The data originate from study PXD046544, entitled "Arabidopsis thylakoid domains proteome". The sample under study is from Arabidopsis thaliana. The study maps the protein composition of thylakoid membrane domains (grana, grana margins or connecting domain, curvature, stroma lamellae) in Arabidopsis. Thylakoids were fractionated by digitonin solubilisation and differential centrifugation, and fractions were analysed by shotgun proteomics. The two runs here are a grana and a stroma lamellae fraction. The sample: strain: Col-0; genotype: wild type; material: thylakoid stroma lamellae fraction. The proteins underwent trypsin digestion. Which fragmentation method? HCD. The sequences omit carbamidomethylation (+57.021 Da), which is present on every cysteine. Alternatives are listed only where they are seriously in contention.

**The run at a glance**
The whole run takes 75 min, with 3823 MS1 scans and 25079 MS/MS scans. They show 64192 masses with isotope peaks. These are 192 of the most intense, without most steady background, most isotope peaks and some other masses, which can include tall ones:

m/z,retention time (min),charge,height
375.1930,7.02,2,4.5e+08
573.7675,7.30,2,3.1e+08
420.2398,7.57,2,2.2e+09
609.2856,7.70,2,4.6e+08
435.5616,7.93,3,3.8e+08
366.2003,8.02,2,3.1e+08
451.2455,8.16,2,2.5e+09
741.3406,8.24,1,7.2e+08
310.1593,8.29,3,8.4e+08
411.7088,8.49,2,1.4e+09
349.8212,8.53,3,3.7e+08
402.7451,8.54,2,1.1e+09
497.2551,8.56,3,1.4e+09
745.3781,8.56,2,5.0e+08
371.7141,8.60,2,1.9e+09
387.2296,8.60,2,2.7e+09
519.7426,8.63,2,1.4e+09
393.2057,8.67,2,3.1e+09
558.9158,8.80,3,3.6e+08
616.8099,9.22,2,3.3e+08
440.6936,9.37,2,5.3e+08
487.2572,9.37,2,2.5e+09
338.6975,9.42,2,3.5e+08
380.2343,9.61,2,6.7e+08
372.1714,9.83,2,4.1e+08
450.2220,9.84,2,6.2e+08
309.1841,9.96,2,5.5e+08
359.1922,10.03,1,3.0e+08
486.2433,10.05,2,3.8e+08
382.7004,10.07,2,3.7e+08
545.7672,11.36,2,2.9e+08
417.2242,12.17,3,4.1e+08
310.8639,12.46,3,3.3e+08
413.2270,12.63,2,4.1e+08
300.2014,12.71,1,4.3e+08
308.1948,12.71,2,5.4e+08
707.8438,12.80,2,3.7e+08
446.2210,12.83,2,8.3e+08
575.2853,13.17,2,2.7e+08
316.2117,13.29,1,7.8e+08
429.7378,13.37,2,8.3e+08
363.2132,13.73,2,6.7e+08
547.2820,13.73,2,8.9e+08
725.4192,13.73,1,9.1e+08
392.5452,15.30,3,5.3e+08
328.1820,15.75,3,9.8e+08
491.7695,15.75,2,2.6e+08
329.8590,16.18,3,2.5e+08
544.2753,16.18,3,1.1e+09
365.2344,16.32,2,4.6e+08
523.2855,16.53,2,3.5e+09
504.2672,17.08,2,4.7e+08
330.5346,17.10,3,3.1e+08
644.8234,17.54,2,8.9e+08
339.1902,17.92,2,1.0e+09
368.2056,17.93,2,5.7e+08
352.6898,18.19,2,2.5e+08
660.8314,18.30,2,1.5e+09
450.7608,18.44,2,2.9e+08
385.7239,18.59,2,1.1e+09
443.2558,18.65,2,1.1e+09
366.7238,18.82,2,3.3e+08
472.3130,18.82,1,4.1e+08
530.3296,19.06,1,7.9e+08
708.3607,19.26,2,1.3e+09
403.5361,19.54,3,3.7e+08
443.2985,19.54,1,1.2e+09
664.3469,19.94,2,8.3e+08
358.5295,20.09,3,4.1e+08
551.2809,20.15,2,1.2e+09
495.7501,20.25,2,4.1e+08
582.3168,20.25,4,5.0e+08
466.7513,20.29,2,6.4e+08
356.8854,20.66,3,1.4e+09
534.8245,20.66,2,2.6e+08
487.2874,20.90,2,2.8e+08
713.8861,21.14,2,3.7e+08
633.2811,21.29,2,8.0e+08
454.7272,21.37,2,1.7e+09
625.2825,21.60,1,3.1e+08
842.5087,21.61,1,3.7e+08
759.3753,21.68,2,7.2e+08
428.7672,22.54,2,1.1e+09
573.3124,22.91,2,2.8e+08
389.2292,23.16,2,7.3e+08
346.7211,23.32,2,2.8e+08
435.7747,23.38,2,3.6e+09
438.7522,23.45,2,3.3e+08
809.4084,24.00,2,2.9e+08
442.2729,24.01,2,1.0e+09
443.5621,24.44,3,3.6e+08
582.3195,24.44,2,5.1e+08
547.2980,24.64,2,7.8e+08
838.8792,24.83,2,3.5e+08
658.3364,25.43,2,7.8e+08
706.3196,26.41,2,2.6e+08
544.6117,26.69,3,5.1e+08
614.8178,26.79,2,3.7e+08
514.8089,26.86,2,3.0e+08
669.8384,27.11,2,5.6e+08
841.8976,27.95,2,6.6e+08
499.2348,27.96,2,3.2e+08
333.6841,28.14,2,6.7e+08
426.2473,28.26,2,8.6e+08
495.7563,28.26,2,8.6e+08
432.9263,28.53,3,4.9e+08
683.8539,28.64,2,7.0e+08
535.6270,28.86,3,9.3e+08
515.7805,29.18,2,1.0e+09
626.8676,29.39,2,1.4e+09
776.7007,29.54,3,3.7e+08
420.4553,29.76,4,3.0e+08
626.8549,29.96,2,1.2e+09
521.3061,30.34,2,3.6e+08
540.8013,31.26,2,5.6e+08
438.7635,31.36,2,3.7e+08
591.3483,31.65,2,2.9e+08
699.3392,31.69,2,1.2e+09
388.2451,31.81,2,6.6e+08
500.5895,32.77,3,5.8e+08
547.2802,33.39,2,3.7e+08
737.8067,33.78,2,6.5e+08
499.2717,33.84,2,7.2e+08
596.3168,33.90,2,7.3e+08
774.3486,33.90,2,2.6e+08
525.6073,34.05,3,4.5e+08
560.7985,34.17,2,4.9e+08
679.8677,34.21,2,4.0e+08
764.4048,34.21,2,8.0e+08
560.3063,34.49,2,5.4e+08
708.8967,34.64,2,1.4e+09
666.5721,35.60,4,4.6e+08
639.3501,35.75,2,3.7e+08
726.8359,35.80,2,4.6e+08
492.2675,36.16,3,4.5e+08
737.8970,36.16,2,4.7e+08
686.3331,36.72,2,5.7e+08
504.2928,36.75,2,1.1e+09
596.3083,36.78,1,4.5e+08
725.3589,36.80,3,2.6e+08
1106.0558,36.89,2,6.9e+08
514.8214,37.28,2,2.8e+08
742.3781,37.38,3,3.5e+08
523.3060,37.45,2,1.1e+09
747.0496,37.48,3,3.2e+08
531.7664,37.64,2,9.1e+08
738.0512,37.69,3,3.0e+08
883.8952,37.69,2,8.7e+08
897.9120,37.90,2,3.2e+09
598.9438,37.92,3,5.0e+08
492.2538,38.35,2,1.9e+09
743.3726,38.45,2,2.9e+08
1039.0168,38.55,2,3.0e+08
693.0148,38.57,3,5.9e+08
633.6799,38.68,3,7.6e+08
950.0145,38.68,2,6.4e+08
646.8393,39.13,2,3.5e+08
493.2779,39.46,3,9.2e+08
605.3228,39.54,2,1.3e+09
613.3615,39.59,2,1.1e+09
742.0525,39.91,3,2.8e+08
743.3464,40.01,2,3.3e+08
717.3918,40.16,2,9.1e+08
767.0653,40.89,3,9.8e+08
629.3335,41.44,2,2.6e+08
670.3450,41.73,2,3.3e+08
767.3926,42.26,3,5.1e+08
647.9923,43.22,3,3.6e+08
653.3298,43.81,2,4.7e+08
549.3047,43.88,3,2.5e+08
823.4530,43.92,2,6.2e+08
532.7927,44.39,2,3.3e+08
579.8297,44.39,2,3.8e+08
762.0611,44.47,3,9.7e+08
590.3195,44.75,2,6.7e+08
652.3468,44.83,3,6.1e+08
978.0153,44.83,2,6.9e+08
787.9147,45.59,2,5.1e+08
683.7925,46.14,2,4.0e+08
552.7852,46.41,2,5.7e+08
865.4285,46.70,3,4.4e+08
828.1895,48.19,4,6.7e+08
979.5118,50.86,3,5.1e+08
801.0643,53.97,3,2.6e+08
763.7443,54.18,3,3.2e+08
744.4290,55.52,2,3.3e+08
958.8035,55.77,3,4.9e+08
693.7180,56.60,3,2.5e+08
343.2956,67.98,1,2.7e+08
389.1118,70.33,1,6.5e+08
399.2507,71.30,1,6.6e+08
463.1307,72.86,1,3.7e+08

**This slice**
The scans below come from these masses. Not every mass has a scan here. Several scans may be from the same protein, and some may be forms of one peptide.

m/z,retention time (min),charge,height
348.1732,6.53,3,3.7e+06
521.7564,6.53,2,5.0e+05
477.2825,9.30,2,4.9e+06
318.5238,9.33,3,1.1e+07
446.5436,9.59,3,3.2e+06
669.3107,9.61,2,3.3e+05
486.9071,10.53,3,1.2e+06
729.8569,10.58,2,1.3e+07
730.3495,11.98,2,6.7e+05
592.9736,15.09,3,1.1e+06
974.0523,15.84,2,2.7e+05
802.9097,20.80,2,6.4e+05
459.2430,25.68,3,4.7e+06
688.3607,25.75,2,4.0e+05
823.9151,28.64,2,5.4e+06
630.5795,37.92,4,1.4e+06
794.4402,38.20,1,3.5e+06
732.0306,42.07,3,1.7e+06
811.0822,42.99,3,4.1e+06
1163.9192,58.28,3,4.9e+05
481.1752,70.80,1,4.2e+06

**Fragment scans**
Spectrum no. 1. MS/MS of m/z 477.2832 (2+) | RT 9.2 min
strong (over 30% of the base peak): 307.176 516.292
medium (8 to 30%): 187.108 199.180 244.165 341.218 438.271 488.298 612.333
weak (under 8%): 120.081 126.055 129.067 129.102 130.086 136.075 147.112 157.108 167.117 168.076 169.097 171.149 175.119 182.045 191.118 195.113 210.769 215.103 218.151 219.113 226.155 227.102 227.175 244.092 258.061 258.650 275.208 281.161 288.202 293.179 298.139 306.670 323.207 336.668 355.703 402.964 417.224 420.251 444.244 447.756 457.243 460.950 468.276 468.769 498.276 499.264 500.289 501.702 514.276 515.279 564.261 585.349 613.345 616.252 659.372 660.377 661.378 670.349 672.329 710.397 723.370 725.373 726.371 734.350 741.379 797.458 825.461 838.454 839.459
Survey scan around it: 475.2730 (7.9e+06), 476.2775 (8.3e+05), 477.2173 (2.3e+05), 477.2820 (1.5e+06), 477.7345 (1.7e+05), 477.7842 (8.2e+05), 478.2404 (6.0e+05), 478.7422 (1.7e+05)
What it could be:
1. RPYVPPPK, probability 99%
Labelled peaks:
129.10 → y1-H2O+
130.09 → y1-NH3+
136.08 → imm(Y)
147.11 → y1+
167.12 → int. PP-CO
195.11 → int. PP
226.16 → y2-H2O+
244.17 → y2+
258.65 → b4++
307.18 → b5++
323.21 → y3-H2O+
341.22 → y3+
355.70 → b6++
417.22 → b3+
438.27 → y4+
457.24 → int. PYVP
468.28 → parent-H2O++
468.77 → parent-NH3++
488.30 → a4+
498.28 → b4-H2O+
499.26 → b4-NH3+
516.29 → b4+
585.35 → a5+
613.35 → b5+
710.40 → b6+
797.46 → y7+
Further peaks fit a co-eluting peptide: DVEPAPEAK (2+), giving b2+ 215.10, y2+ 218.15, y4+ 444.24, y5+ 515.28, y6+ 612.33, y7+ 741.38

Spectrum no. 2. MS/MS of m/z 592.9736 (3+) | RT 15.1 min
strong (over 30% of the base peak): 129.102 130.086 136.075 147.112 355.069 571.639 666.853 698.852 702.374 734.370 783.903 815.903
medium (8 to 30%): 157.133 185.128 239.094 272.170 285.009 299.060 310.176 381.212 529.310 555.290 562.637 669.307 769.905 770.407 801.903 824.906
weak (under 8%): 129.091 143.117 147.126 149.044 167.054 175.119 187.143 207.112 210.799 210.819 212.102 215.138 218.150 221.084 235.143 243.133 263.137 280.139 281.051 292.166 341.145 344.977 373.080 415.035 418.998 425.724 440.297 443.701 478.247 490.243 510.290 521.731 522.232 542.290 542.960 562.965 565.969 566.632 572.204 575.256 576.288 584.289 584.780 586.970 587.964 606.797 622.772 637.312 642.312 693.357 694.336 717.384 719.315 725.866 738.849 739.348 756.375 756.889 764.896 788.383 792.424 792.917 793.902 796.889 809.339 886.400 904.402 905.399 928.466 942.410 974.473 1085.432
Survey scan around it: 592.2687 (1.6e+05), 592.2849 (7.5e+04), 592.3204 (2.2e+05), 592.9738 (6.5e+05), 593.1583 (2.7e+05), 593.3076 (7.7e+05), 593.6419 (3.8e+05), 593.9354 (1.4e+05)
What it could be:
1. AIVRPGGM[Oxidation]ERPTDAYK, probability 65%
2. AIVRP[Oxidation]GGMERPTDAYK, probability 30%
The site of the modification is ambiguous.
Labelled peaks for the first candidate:
129.10 → y1-H2O+
130.09 → y1-NH3+
136.08 → imm(Y)
147.11 → y1+
157.13 → a2+
185.13 → b2+
212.10 → int. PGG
292.17 → y2-H2O+
310.18 → y2+
381.21 → y3+
425.72 → y7++
440.30 → b4+
490.24 → y8++
542.29 → b10++
571.64 → parent-CH4SO+++
586.97 → parent-H2O+++
637.31 → y12-CH4SO++
669.31 → y12++
694.34 → y6+
698.85 → b13++
734.37 → b14++
738.85 → y13-NH3++
739.35 → y13-NH3++ M+1
764.90 → y14-CH4SO++
788.38 → y14-NH3++
796.89 → y14++
815.90 → b15++

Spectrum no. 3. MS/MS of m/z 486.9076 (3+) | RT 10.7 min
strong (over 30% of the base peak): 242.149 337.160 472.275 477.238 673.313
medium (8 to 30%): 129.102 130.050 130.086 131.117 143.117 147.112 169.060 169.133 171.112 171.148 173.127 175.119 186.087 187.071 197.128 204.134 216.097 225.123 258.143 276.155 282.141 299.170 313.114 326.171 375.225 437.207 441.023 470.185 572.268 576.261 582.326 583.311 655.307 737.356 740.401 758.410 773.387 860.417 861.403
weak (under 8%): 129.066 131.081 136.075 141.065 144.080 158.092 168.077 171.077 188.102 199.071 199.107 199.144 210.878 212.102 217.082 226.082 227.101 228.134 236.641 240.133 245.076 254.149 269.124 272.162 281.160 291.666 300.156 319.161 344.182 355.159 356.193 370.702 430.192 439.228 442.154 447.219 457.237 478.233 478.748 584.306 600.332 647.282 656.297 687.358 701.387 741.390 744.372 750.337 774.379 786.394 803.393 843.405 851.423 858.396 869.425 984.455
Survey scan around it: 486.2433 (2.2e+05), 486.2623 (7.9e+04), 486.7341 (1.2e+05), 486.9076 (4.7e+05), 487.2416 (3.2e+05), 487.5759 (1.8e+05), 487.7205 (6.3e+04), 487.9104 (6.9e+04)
What it could be:
1. LQNTDEGTQPVEK, probability 99%
Labelled peaks:
129.10 → y1-H2O+
130.09 → y1-NH3+
147.11 → y1+
225.12 → b2-NH3+
236.64 → y4++
242.15 → b2+
258.14 → y2-H2O+
276.16 → y2+
291.67 → y5-H2O++
326.17 → int. PVE
356.19 → b3+
370.70 → y7-H2O++
375.23 → y3+
439.23 → b4-H2O+
457.24 → b4+
472.28 → y4+
572.27 → b5+
582.33 → y5-H2O+
583.31 → y5-NH3+
600.33 → y5+
673.31 → y12++
701.39 → y6+
758.41 → y7+
869.43 → y8-H2O+
984.46 → y9-H2O+

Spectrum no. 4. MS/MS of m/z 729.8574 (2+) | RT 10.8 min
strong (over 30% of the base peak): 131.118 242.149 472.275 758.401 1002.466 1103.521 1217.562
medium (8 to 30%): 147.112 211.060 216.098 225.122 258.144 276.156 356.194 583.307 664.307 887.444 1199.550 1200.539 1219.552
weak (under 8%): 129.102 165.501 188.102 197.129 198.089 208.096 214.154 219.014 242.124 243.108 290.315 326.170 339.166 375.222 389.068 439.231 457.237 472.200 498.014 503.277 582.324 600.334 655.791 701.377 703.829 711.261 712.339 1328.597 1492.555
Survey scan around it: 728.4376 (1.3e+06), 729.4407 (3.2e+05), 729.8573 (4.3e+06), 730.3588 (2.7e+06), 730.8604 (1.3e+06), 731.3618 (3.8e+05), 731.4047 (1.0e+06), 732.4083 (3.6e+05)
The same neutral mass as scan 3, at another charge and at about the same time. Shared peaks include scan 3's b4+, y1+, y2+, y3+, y4+, y5+, y6+ and y7+.
What it could be:
1. LQNTDEGTQPVEK, probability 99%
Labelled peaks:
129.10 → y1-H2O+
147.11 → y1+
188.10 → int. NT-CO
197.13 → int. PV
198.09 → int. NT-H2O
214.15 → a2+
216.10 → int. NT
225.12 → b2-NH3+
242.15 → b2+
243.11 → int. QN
258.14 → y2-H2O+
276.16 → y2+
326.17 → int. PVE
339.17 → b3-NH3+
356.19 → b3+
375.22 → y3+
439.23 → b4-H2O+
457.24 → b4+
472.28 → y4+
582.32 → y5-H2O+
583.31 → y5-NH3+
600.33 → y5+
664.31 → y12-H2O++
701.38 → y6+
758.40 → y7+
887.44 → y8+
1002.47 → y9+
1103.52 → y10+
1199.55 → y11-H2O+
1200.54 → y11-NH3+
1217.56 → y11+
1328.60 → y12-NH3+

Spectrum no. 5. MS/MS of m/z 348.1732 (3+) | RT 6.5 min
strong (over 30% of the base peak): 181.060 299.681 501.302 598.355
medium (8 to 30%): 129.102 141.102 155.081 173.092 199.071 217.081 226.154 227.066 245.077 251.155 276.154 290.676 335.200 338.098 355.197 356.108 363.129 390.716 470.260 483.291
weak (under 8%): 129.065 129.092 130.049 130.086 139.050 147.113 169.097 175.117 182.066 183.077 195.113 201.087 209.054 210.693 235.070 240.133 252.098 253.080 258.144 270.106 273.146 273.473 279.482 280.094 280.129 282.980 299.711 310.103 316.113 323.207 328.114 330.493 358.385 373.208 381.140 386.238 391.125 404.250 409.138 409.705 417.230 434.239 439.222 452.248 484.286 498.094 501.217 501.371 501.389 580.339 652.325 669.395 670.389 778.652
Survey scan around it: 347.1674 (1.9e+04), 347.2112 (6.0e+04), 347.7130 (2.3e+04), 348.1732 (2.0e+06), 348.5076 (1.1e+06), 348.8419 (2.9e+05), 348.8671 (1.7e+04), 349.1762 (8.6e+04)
What it could be:
1. EDEAPPKEK, probability 99%
Labelled peaks:
129.10 → y1-H2O+
130.09 → y1-NH3+
141.10 → int. AP-CO
147.11 → y1+
169.10 → int. AP
173.09 → int. EA-CO
183.08 → int. EA-H2O
195.11 → int. PP
201.09 → int. EA
217.08 → a2+
226.15 → int. PK
227.07 → b2-H2O+
245.08 → b2+
251.16 → y4++
258.14 → y2-H2O+
276.15 → y2+
290.68 → y5-H2O++
299.68 → y5++
316.11 → int. DEA
323.21 → int. PPK
335.20 → y6++
355.20 → int. PKE
356.11 → b3-H2O+
386.24 → y3-H2O+
390.72 → y7-H2O++
404.25 → y3+
452.25 → int. PPKE
483.29 → y4-H2O+
501.30 → y4+
580.34 → y5-H2O+
598.36 → y5+
669.40 → y6+

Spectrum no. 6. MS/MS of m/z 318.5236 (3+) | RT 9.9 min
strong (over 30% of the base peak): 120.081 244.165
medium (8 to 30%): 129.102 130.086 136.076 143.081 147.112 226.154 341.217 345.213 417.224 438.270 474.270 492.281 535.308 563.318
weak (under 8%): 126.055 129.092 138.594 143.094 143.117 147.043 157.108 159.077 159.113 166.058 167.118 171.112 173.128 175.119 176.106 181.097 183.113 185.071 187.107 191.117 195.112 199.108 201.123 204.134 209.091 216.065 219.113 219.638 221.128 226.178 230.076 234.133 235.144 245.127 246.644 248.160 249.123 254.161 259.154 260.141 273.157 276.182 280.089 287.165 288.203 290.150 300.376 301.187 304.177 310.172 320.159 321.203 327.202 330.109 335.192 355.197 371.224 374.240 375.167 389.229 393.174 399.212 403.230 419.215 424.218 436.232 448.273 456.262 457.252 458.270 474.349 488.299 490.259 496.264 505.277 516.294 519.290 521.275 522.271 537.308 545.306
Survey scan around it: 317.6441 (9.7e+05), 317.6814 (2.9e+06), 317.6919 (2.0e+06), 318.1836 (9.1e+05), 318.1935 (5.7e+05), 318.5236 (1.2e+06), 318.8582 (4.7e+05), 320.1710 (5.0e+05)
The same neutral mass as scan 1, at another charge. The peaks in common include that scan's b3+, b4+, y1+, y2+, y3+ and y4+.
What it could be:
1. RPYVPPPK, probability 99%
Labelled peaks:
129.10 → y1-H2O+
130.09 → y1-NH3+
136.08 → imm(Y)
147.11 → y1+
171.11 → y3++
219.64 → y4++
226.15 → y2-H2O+
244.17 → y2+
254.16 → b2+
341.22 → y3+
389.23 → a3+
399.21 → b3-H2O+
417.22 → b3+
438.27 → y4+
488.30 → a4+
516.29 → b4+

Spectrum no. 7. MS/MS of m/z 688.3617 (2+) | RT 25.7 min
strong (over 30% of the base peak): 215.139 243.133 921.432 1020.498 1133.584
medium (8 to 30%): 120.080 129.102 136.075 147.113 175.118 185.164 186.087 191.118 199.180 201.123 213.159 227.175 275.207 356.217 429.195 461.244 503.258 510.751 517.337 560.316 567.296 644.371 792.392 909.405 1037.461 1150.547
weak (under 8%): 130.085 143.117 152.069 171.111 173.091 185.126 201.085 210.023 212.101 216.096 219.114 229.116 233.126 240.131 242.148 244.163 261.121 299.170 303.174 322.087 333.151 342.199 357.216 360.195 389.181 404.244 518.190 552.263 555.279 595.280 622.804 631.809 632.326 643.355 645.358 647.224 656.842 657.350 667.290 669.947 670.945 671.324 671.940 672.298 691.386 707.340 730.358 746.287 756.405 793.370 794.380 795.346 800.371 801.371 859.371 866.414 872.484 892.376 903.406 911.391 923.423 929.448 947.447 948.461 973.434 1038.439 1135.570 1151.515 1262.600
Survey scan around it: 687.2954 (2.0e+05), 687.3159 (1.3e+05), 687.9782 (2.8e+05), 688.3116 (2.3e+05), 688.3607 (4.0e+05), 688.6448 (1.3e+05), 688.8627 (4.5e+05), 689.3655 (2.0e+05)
What it could be:
1. LEIVECDLEKK, probability 99%
Labelled peaks:
129.10 → y1-H2O+
130.09 → y1-NH3+
147.11 → y1+
185.16 → int. IV-CO
201.12 → int. VE-CO
213.16 → int. IV
215.14 → a2+
229.12 → int. VE
243.13 → b2+
275.21 → y2+
342.20 → int. EIV
356.22 → b3+
404.24 → y3+
510.75 → y8++
517.34 → y4+
518.19 → int. ECDL
567.30 → y9++
622.80 → y10-H2O++
792.39 → y6+
921.43 → y7+
1020.50 → y8+
1133.58 → y9+

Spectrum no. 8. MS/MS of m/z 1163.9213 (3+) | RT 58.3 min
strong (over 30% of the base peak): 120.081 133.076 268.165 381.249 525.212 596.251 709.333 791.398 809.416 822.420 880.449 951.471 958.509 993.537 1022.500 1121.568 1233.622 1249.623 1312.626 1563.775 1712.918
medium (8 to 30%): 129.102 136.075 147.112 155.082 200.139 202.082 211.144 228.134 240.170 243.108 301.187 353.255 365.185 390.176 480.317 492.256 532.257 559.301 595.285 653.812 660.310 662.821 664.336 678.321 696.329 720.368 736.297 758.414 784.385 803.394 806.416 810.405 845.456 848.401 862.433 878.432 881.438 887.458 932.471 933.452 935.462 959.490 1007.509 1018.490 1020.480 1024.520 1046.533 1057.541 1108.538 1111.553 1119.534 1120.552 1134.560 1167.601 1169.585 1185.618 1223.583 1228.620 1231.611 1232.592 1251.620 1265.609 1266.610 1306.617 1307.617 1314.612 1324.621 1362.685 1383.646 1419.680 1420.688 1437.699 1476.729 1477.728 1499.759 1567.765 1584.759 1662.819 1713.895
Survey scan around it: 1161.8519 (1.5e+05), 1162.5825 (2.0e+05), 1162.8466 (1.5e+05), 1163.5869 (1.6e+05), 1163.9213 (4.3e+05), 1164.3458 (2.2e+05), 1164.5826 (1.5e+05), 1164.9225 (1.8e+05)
What it could be:
1. ETHNLTLALDDTLFGGQVSNLQVAELLACM[Oxidation]AK via the M+1 peak, probability 99%
Labelled peaks:
120.08 → imm(F)
129.10 → y1-H2O+
147.11 → y1+
200.14 → y2-H2O+
202.08 → int. SN
228.13 → int. NL
243.11 → int. GGQ
301.19 → y3-CH4SO+
365.19 → y3+
390.18 → int. FGGQ
525.21 → y4+
595.29 → b5+
596.25 → y5+
653.81 → b12-H2O++
662.82 → b12++
678.32 → b6-H2O+
696.33 → b6+
709.33 → y6+
784.39 → b14-NH3++
791.40 → b7-H2O+
809.42 → b7+
822.42 → y7+
862.43 → b8-H2O+
880.45 → b8+
887.46 → y16-NH3++
933.45 → y8-H2O+
951.47 → y8+
993.54 → b9+
1022.50 → y9+
1111.55 → b21-H2O++
1120.55 → b21++
1121.57 → y10+
1185.62 → y11-CH4SO+
1223.58 → b11+
1231.61 → y11-H2O+
1232.59 → y11-NH3+
1249.62 → y11+
1306.62 → b12-H2O+
1307.62 → b12-NH3+
1324.62 → b12+
1362.69 → y12+
1420.69 → b13-NH3+
1437.70 → b13+
1476.73 → y13+
1477.73 → y13+ M+1
1563.78 → y14+
1567.77 → b14-NH3+
1584.76 → b14+
1662.82 → b31-H2O++

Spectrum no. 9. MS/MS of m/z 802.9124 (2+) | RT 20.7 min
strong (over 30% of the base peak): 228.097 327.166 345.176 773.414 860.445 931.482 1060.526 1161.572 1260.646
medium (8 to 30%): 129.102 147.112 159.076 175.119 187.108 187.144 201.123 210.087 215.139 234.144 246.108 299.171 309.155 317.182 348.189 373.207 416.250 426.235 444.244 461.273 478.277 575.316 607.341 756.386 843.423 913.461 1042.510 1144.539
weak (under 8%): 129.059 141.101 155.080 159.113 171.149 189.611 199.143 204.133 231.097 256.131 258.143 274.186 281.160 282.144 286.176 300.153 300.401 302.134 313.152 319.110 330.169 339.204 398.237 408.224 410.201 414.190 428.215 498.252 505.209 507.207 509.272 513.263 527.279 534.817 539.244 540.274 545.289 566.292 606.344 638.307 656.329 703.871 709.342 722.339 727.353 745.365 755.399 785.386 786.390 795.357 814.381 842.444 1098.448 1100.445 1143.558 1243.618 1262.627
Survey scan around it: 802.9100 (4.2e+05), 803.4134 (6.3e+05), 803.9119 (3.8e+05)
What it could be:
1. ASSVVTEASPTNLNSK, probability 99%
Labelled peaks:
129.10 → y1-H2O+
147.11 → y1+
159.08 → b2+
159.11 → int. SV-CO
171.15 → int. VV-CO
187.11 → int. SV
199.14 → int. VV
201.12 → int. VT
228.10 → b3-H2O+
231.10 → int. TE
234.14 → y2+
246.11 → b3+
256.13 → int. ASP
286.18 → int. SVV
302.13 → int. TEA
313.15 → int. PTN
317.18 → a4+
327.17 → b4-H2O+
345.18 → b4+
348.19 → y3+
373.21 → int. SSVV
416.25 → a5+
426.24 → b5-H2O+
444.24 → b5+
461.27 → y4+
527.28 → b6-H2O+
540.27 → int. PTNLN
545.29 → b6+
575.32 → y5+
656.33 → b7-H2O+
745.37 → b8+
755.40 → y7-H2O+
756.39 → y7-NH3+
773.41 → y7+
843.42 → y8-NH3+
860.45 → y8+
931.48 → y9+
1042.51 → y10-H2O+
1060.53 → y10+
1143.56 → y11-H2O+
1144.54 → b12+
1161.57 → y11+
1243.62 → y12-NH3+
1260.65 → y12+

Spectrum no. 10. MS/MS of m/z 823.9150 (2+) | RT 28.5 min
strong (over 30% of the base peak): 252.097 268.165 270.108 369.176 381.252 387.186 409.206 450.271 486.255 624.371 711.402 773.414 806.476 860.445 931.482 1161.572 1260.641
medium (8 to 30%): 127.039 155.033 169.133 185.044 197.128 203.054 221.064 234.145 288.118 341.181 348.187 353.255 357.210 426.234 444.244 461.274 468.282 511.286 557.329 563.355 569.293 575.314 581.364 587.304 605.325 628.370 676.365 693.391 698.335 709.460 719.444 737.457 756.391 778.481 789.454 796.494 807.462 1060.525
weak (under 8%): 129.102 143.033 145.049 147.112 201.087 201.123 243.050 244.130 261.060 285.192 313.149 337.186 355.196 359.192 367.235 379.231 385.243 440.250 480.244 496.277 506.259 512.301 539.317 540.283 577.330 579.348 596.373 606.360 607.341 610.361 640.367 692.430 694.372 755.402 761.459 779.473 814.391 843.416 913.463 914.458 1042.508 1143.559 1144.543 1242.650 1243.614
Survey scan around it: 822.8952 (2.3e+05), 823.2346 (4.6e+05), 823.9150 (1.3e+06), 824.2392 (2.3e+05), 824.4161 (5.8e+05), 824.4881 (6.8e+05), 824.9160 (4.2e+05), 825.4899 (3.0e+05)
Relative to scan 9, the neutral mass is about 42.01 Da heavier. The peaks in common include that scan's y4+, y5+, y7+, y8+, y9+, y10+, y11+ and y12+. Moved by the same mass: that scan's b2+ to 201.09, b3+ to 288.12, b4+ to 387.19, b5+ to 486.26, b6+ to 587.30.
What it could be:
1. [Acetyl]-ASSVVTEASPTNLNSK, probability 90%
Labelled peaks:
129.10 → y1-H2O+
147.11 → y1+
201.09 → b2+
201.12 → int. VT
234.15 → y2+
270.11 → b3-H2O+
288.12 → b3+
313.15 → int. PTN
348.19 → y3+
359.19 → a4+
369.18 → b4-H2O+
387.19 → b4+
426.23 → int. PTNL
444.24 → y4-NH3+
461.27 → y4+
486.26 → b5+
569.29 → b6-H2O+
575.31 → y5+
587.30 → b6+
676.37 → y6+
698.34 → b7-H2O+
755.40 → y7-H2O+
756.39 → y7-NH3+
773.41 → y7+
843.42 → y8-NH3+
860.45 → y8+
914.46 → y9-NH3+
931.48 → y9+
1042.51 → y10-H2O+
1060.53 → y10+
1143.56 → y11-H2O+
1144.54 → y11-NH3+
1161.57 → y11+
1243.61 → y12-NH3+
1260.64 → y12+

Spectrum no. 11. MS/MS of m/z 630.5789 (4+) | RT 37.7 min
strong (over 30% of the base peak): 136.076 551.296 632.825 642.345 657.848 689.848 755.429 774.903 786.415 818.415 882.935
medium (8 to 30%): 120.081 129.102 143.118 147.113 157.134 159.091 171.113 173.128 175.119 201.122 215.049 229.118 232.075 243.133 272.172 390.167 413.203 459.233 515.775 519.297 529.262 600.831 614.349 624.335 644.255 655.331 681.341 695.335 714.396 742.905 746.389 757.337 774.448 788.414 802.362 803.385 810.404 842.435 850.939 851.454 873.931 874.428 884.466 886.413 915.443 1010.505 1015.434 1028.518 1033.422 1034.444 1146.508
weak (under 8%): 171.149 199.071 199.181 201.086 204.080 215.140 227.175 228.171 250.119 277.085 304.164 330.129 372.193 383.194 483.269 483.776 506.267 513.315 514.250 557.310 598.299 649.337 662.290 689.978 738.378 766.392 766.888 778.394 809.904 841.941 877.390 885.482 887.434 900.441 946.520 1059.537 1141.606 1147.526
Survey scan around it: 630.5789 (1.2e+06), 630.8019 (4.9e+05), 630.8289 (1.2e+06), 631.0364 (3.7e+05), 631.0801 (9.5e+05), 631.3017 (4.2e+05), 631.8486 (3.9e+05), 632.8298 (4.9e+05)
What it could be:
1. KAEEALIESGLNYAIVRP[Oxidation]GGMER, probability 50%
2. KAEEALIESGLNYAIVRPGGM[Oxidation]ER, probability 50%
The site of the modification is ambiguous.
Labelled peaks for the first candidate:
136.08 → imm(Y)
143.12 → int. GL-CO
171.11 → int. GL
175.12 → y1+
199.18 → int. LI-CO
201.09 → int. AE
215.14 → int. IE-CO
227.18 → int. LI
243.13 → int. IE
304.16 → y2+
330.13 → int. AEE
459.23 → y8++
515.78 → y9++
529.26 → b5+
551.30 → y10++
614.35 → a6+
624.34 → b6-H2O+
632.83 → y11++
642.35 → b6+
662.29 → y6+
689.85 → y12++
746.39 → y13++
755.43 → b7+
766.39 → y14-NH3++
766.89 → y14-NH3++ M+1
774.90 → y14++
809.90 → y15-NH3++
810.40 → y15-NH3++ M+1
818.42 → y15++
851.45 → b16++
873.93 → y16-H2O++
874.43 → y16-NH3++
882.94 → y16++
884.47 → b8+
900.44 → y8-NH3+
1010.51 → b10-H2O+
1028.52 → b10+
1141.61 → b11+

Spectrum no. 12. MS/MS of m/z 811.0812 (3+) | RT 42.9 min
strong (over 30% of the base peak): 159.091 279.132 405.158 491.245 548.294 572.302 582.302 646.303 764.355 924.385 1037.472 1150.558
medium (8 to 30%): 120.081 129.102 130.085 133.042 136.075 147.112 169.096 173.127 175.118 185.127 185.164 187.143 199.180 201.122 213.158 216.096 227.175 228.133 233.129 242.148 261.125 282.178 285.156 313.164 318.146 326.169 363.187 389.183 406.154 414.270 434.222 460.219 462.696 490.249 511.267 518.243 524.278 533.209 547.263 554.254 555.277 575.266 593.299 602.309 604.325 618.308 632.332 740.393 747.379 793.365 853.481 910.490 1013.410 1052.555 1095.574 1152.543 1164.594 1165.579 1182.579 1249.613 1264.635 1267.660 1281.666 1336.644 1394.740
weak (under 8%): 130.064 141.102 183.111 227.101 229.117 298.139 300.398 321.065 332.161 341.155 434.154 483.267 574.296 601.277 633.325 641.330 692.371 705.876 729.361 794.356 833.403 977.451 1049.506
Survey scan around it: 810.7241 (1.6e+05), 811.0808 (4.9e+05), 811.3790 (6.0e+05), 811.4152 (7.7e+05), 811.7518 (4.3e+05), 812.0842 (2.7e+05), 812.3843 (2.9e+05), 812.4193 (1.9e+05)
What it could be:
1. KDSIQPALGNASVIICCIGASEK, probability 99%
Labelled peaks:
129.10 → y1-H2O+
130.09 → y1-NH3+
133.04 → imm(C(cam))
147.11 → y1+
216.10 → int. GAS
227.10 → b2-NH3+
242.15 → int. ALG
282.18 → int. PAL
285.16 → int. LGN
326.17 → b6-H2O++
363.19 → y3+
434.22 → y4+
462.70 → y8++
491.25 → y5+
524.28 → int. PALGNA
548.29 → b11++
555.28 → b5-NH3+
572.30 → b5+
604.33 → y6+
632.33 → b13-H2O++
641.33 → b13++
740.39 → b7+
764.36 → y7+
853.48 → b8+
910.49 → b9+
924.39 → y8+
1037.47 → y9+
1095.57 → b11+
1150.56 → y10+
1164.59 → b12-H2O+
1165.58 → b12-NH3+
1249.61 → y11+
1264.64 → b13-NH3+
1281.67 → b13+
1336.64 → y12+
1394.74 → b14+

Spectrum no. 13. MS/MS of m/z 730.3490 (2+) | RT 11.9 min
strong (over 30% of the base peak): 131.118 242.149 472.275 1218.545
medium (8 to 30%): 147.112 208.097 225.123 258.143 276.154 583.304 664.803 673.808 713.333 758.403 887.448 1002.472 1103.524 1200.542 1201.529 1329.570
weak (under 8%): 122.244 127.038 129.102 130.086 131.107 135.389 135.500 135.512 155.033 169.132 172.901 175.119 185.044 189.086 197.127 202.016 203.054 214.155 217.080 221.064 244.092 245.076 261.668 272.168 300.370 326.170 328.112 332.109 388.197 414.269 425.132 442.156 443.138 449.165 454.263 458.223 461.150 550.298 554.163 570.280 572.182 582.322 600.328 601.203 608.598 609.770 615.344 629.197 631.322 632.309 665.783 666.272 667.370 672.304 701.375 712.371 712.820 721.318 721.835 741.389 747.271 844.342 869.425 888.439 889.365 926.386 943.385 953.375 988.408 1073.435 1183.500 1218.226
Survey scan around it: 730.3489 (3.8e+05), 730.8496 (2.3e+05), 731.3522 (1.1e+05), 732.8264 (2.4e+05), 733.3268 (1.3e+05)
Against scan 3, this peptide measures about 0.98 Da heavier. The peaks in common include that scan's b2+, y1+, y2+, y4+, y5+, y6+ and y7+. Moved by the same mass, divided by the ion's charge: that scan's b4+ to 458.22, y12++ to 673.81.
What it could be:
1. LQN[Deamidated]TDEGTQPVEK, probability 99%
Labelled peaks:
129.10 → y1-H2O+
130.09 → y1-NH3+
147.11 → y1+
169.13 → int. PV-CO
189.09 → int. N[Deamidated]T-CO
197.13 → int. PV
214.16 → a2+
217.08 → int. N[Deamidated]T
225.12 → b2-NH3+
242.15 → b2+
244.09 → int. QN[Deamidated]
245.08 → int. DE
258.14 → y2-H2O+
276.15 → y2+
326.17 → int. PVE
332.11 → int. N[Deamidated]TD
454.26 → y4-H2O+
458.22 → b4+
461.15 → int. N[Deamidated]TDE
472.28 → y4+
582.32 → y5-H2O+
583.30 → y5-NH3+
600.33 → y5+
609.77 → y11++
664.80 → y12-H2O++
673.81 → y12++
701.38 → y6+
721.84 → parent-NH3++
758.40 → y7+
869.43 → y8-H2O+
887.45 → y8+
988.41 → b9+
1002.47 → y9+
1103.52 → y10+
1200.54 → y11-H2O+
1201.53 → y11-NH3+
1218.55 → y11+
1329.57 → y12-NH3+

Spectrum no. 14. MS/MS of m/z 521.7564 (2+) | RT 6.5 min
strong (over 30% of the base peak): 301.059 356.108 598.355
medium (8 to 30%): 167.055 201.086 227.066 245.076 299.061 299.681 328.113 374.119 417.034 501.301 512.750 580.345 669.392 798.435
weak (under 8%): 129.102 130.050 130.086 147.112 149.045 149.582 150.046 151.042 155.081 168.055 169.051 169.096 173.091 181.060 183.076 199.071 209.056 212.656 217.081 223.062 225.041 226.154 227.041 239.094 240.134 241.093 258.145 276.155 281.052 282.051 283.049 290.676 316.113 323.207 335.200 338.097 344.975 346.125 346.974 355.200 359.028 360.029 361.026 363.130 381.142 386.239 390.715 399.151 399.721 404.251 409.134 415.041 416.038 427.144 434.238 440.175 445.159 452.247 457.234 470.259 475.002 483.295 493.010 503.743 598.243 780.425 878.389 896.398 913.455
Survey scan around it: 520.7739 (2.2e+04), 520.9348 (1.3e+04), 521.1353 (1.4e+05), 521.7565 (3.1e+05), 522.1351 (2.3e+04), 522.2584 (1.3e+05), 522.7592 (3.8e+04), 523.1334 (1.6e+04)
The same neutral mass as scan 5, at another charge and at about the same time. The peaks in common include that scan's y1+, y2+, y3+, y4+, y5+, y5++, y6+ and y6++.
What it could be:
1. EDEAPPKEK, probability 99%
Labelled peaks:
129.10 → y1-H2O+
130.09 → y1-NH3+
147.11 → y1+
169.10 → int. AP
173.09 → int. EA-CO
183.08 → int. EA-H2O
201.09 → int. EA
217.08 → a2+
226.15 → int. PK
227.07 → b2-H2O+
245.08 → b2+
258.15 → y2-H2O+
276.16 → y2+
290.68 → y5-H2O++
299.68 → y5++
316.11 → int. DEA
323.21 → int. PPK
335.20 → y6++
346.13 → a3+
356.11 → b3-H2O+
374.12 → b3+
386.24 → y3-H2O+
390.72 → y7-H2O++
399.72 → y7++
404.25 → y3+
427.14 → b4-H2O+
445.16 → b4+
452.25 → int. PPKE
457.23 → y8++
483.30 → y4-H2O+
501.30 → y4+
512.75 → parent-H2O++
580.35 → y5-H2O+
598.36 → y5+
669.39 → y6+
780.43 → y7-H2O+
798.44 → y7+
878.39 → b8-H2O+
896.40 → b8+
913.46 → y8+

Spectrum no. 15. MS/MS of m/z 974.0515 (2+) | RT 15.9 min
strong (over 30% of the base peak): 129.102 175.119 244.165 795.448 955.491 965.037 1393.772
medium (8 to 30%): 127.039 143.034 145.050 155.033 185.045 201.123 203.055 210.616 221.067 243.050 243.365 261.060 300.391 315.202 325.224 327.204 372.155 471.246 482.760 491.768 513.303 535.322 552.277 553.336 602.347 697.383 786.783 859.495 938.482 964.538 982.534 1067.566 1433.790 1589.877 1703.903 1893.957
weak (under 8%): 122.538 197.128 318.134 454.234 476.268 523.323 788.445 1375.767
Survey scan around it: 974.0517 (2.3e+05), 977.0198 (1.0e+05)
What it could be:
1. EVKPVPTKPVTQEPTAPK via the M+1 peak, probability 90%
Labelled peaks:
129.10 → y1-H2O+
197.13 → int. PV
201.12 → a2+
244.17 → y2+
315.20 → y3+
325.22 → int. VKP
327.20 → int. PTK
513.30 → y5+
523.32 → int. PVPTK
535.32 → b5-H2O+
553.34 → b5+
697.38 → y13++
795.45 → y15++
859.50 → y16++
964.54 → parent-H2O++
965.04 → parent-NH3++
1067.57 → y10+
1375.77 → y13-H2O+
1393.77 → y13+
1433.79 → b13+
1589.88 → y15+

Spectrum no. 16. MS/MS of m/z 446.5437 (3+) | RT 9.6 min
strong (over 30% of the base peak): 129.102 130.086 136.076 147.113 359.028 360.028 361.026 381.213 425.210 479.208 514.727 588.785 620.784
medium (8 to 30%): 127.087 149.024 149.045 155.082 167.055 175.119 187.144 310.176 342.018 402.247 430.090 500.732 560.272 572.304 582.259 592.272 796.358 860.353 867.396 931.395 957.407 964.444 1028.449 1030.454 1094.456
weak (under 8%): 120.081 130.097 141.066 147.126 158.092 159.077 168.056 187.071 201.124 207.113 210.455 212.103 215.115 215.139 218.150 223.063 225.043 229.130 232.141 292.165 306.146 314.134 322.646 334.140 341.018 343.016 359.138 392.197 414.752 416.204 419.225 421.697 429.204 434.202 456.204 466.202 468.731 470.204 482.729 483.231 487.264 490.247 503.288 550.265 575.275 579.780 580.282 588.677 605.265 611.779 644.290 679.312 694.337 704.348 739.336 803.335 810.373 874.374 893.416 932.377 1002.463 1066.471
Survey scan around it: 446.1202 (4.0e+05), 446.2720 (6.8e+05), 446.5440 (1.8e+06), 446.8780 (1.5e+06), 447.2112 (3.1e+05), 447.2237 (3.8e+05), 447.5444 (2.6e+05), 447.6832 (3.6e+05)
What it could be:
1. PGGM[Oxidation]ERPTDAYK, probability 99%
Labelled peaks:
127.09 → a2+
129.10 → y1-H2O+
130.09 → y1-NH3+
136.08 → imm(Y)
147.11 → y1+
155.08 → b2+
212.10 → b3+
292.17 → y2-H2O+
310.18 → y2+
314.13 → b6-NH3++
322.65 → b6++
359.14 → b4+
381.21 → y3+
421.70 → b8++
425.21 → parent-CH4SO+++
470.20 → b9-H2O++
479.21 → b9++
490.25 → y8++
514.73 → b10++
560.27 → y10-CH4SO++
580.28 → b6-CH4SO+
588.79 → y11-CH4SO++
592.27 → y10++
611.78 → y11-H2O++
620.78 → y11++
694.34 → y6+
893.42 → b9-CH4SO+
957.41 → b9+
964.44 → b10-CH4SO+
1028.45 → b10+

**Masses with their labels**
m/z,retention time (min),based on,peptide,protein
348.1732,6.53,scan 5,EDEAPPKEK,TIC62
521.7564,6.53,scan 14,EDEAPPKEK,TIC62
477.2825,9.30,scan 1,RPYVPPPK,TIC62
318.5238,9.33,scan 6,RPYVPPPK,TIC62
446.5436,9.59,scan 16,PGGM[Oxidation]ERPTDAYK,TIC62
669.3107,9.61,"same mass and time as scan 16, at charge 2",PGGM[Oxidation]ERPTDAYK,TIC62
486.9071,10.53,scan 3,LQNTDEGTQPVEK,TIC62
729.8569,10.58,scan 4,LQNTDEGTQPVEK,TIC62
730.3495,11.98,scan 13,LQN[Deamidated]TDEGTQPVEK,TIC62
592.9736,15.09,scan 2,AIVRPGGM[Oxidation]ERPTDAYK (site uncertain),TIC62
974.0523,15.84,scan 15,EVKPVPTKPVTQEPTAPK via the M+1 peak,TIC62
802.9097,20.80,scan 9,ASSVVTEASPTNLNSK,TIC62
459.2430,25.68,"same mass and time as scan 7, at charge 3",LEIVECDLEKK,TIC62
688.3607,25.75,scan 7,LEIVECDLEKK,TIC62
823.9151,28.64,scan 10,[Acetyl]-ASSVVTEASPTNLNSK,TIC62
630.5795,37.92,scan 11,KAEEALIESGLNYAIVRP[Oxidation]GGMER (site uncertain),TIC62
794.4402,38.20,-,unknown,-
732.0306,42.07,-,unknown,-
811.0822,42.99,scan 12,KDSIQPALGNASVIICCIGASEK,TIC62
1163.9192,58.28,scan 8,ETHNLTLALDDTLFGGQVSNLQVAELLACM[Oxidation]AK via the M+1 peak,TIC62
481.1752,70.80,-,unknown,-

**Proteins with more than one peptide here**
- Scans 1, 2, 3, 4, 5, 6, 7, 8, 9, 10, 11, 12, 13, 14, 15 and 16: 11 peptides of Protein TIC 62, chloroplastic (TIC62, Q8H0U5). These scans cover residues 64-79, 130-175, 236-296, 330-337 and 344-370 of its 641 residues.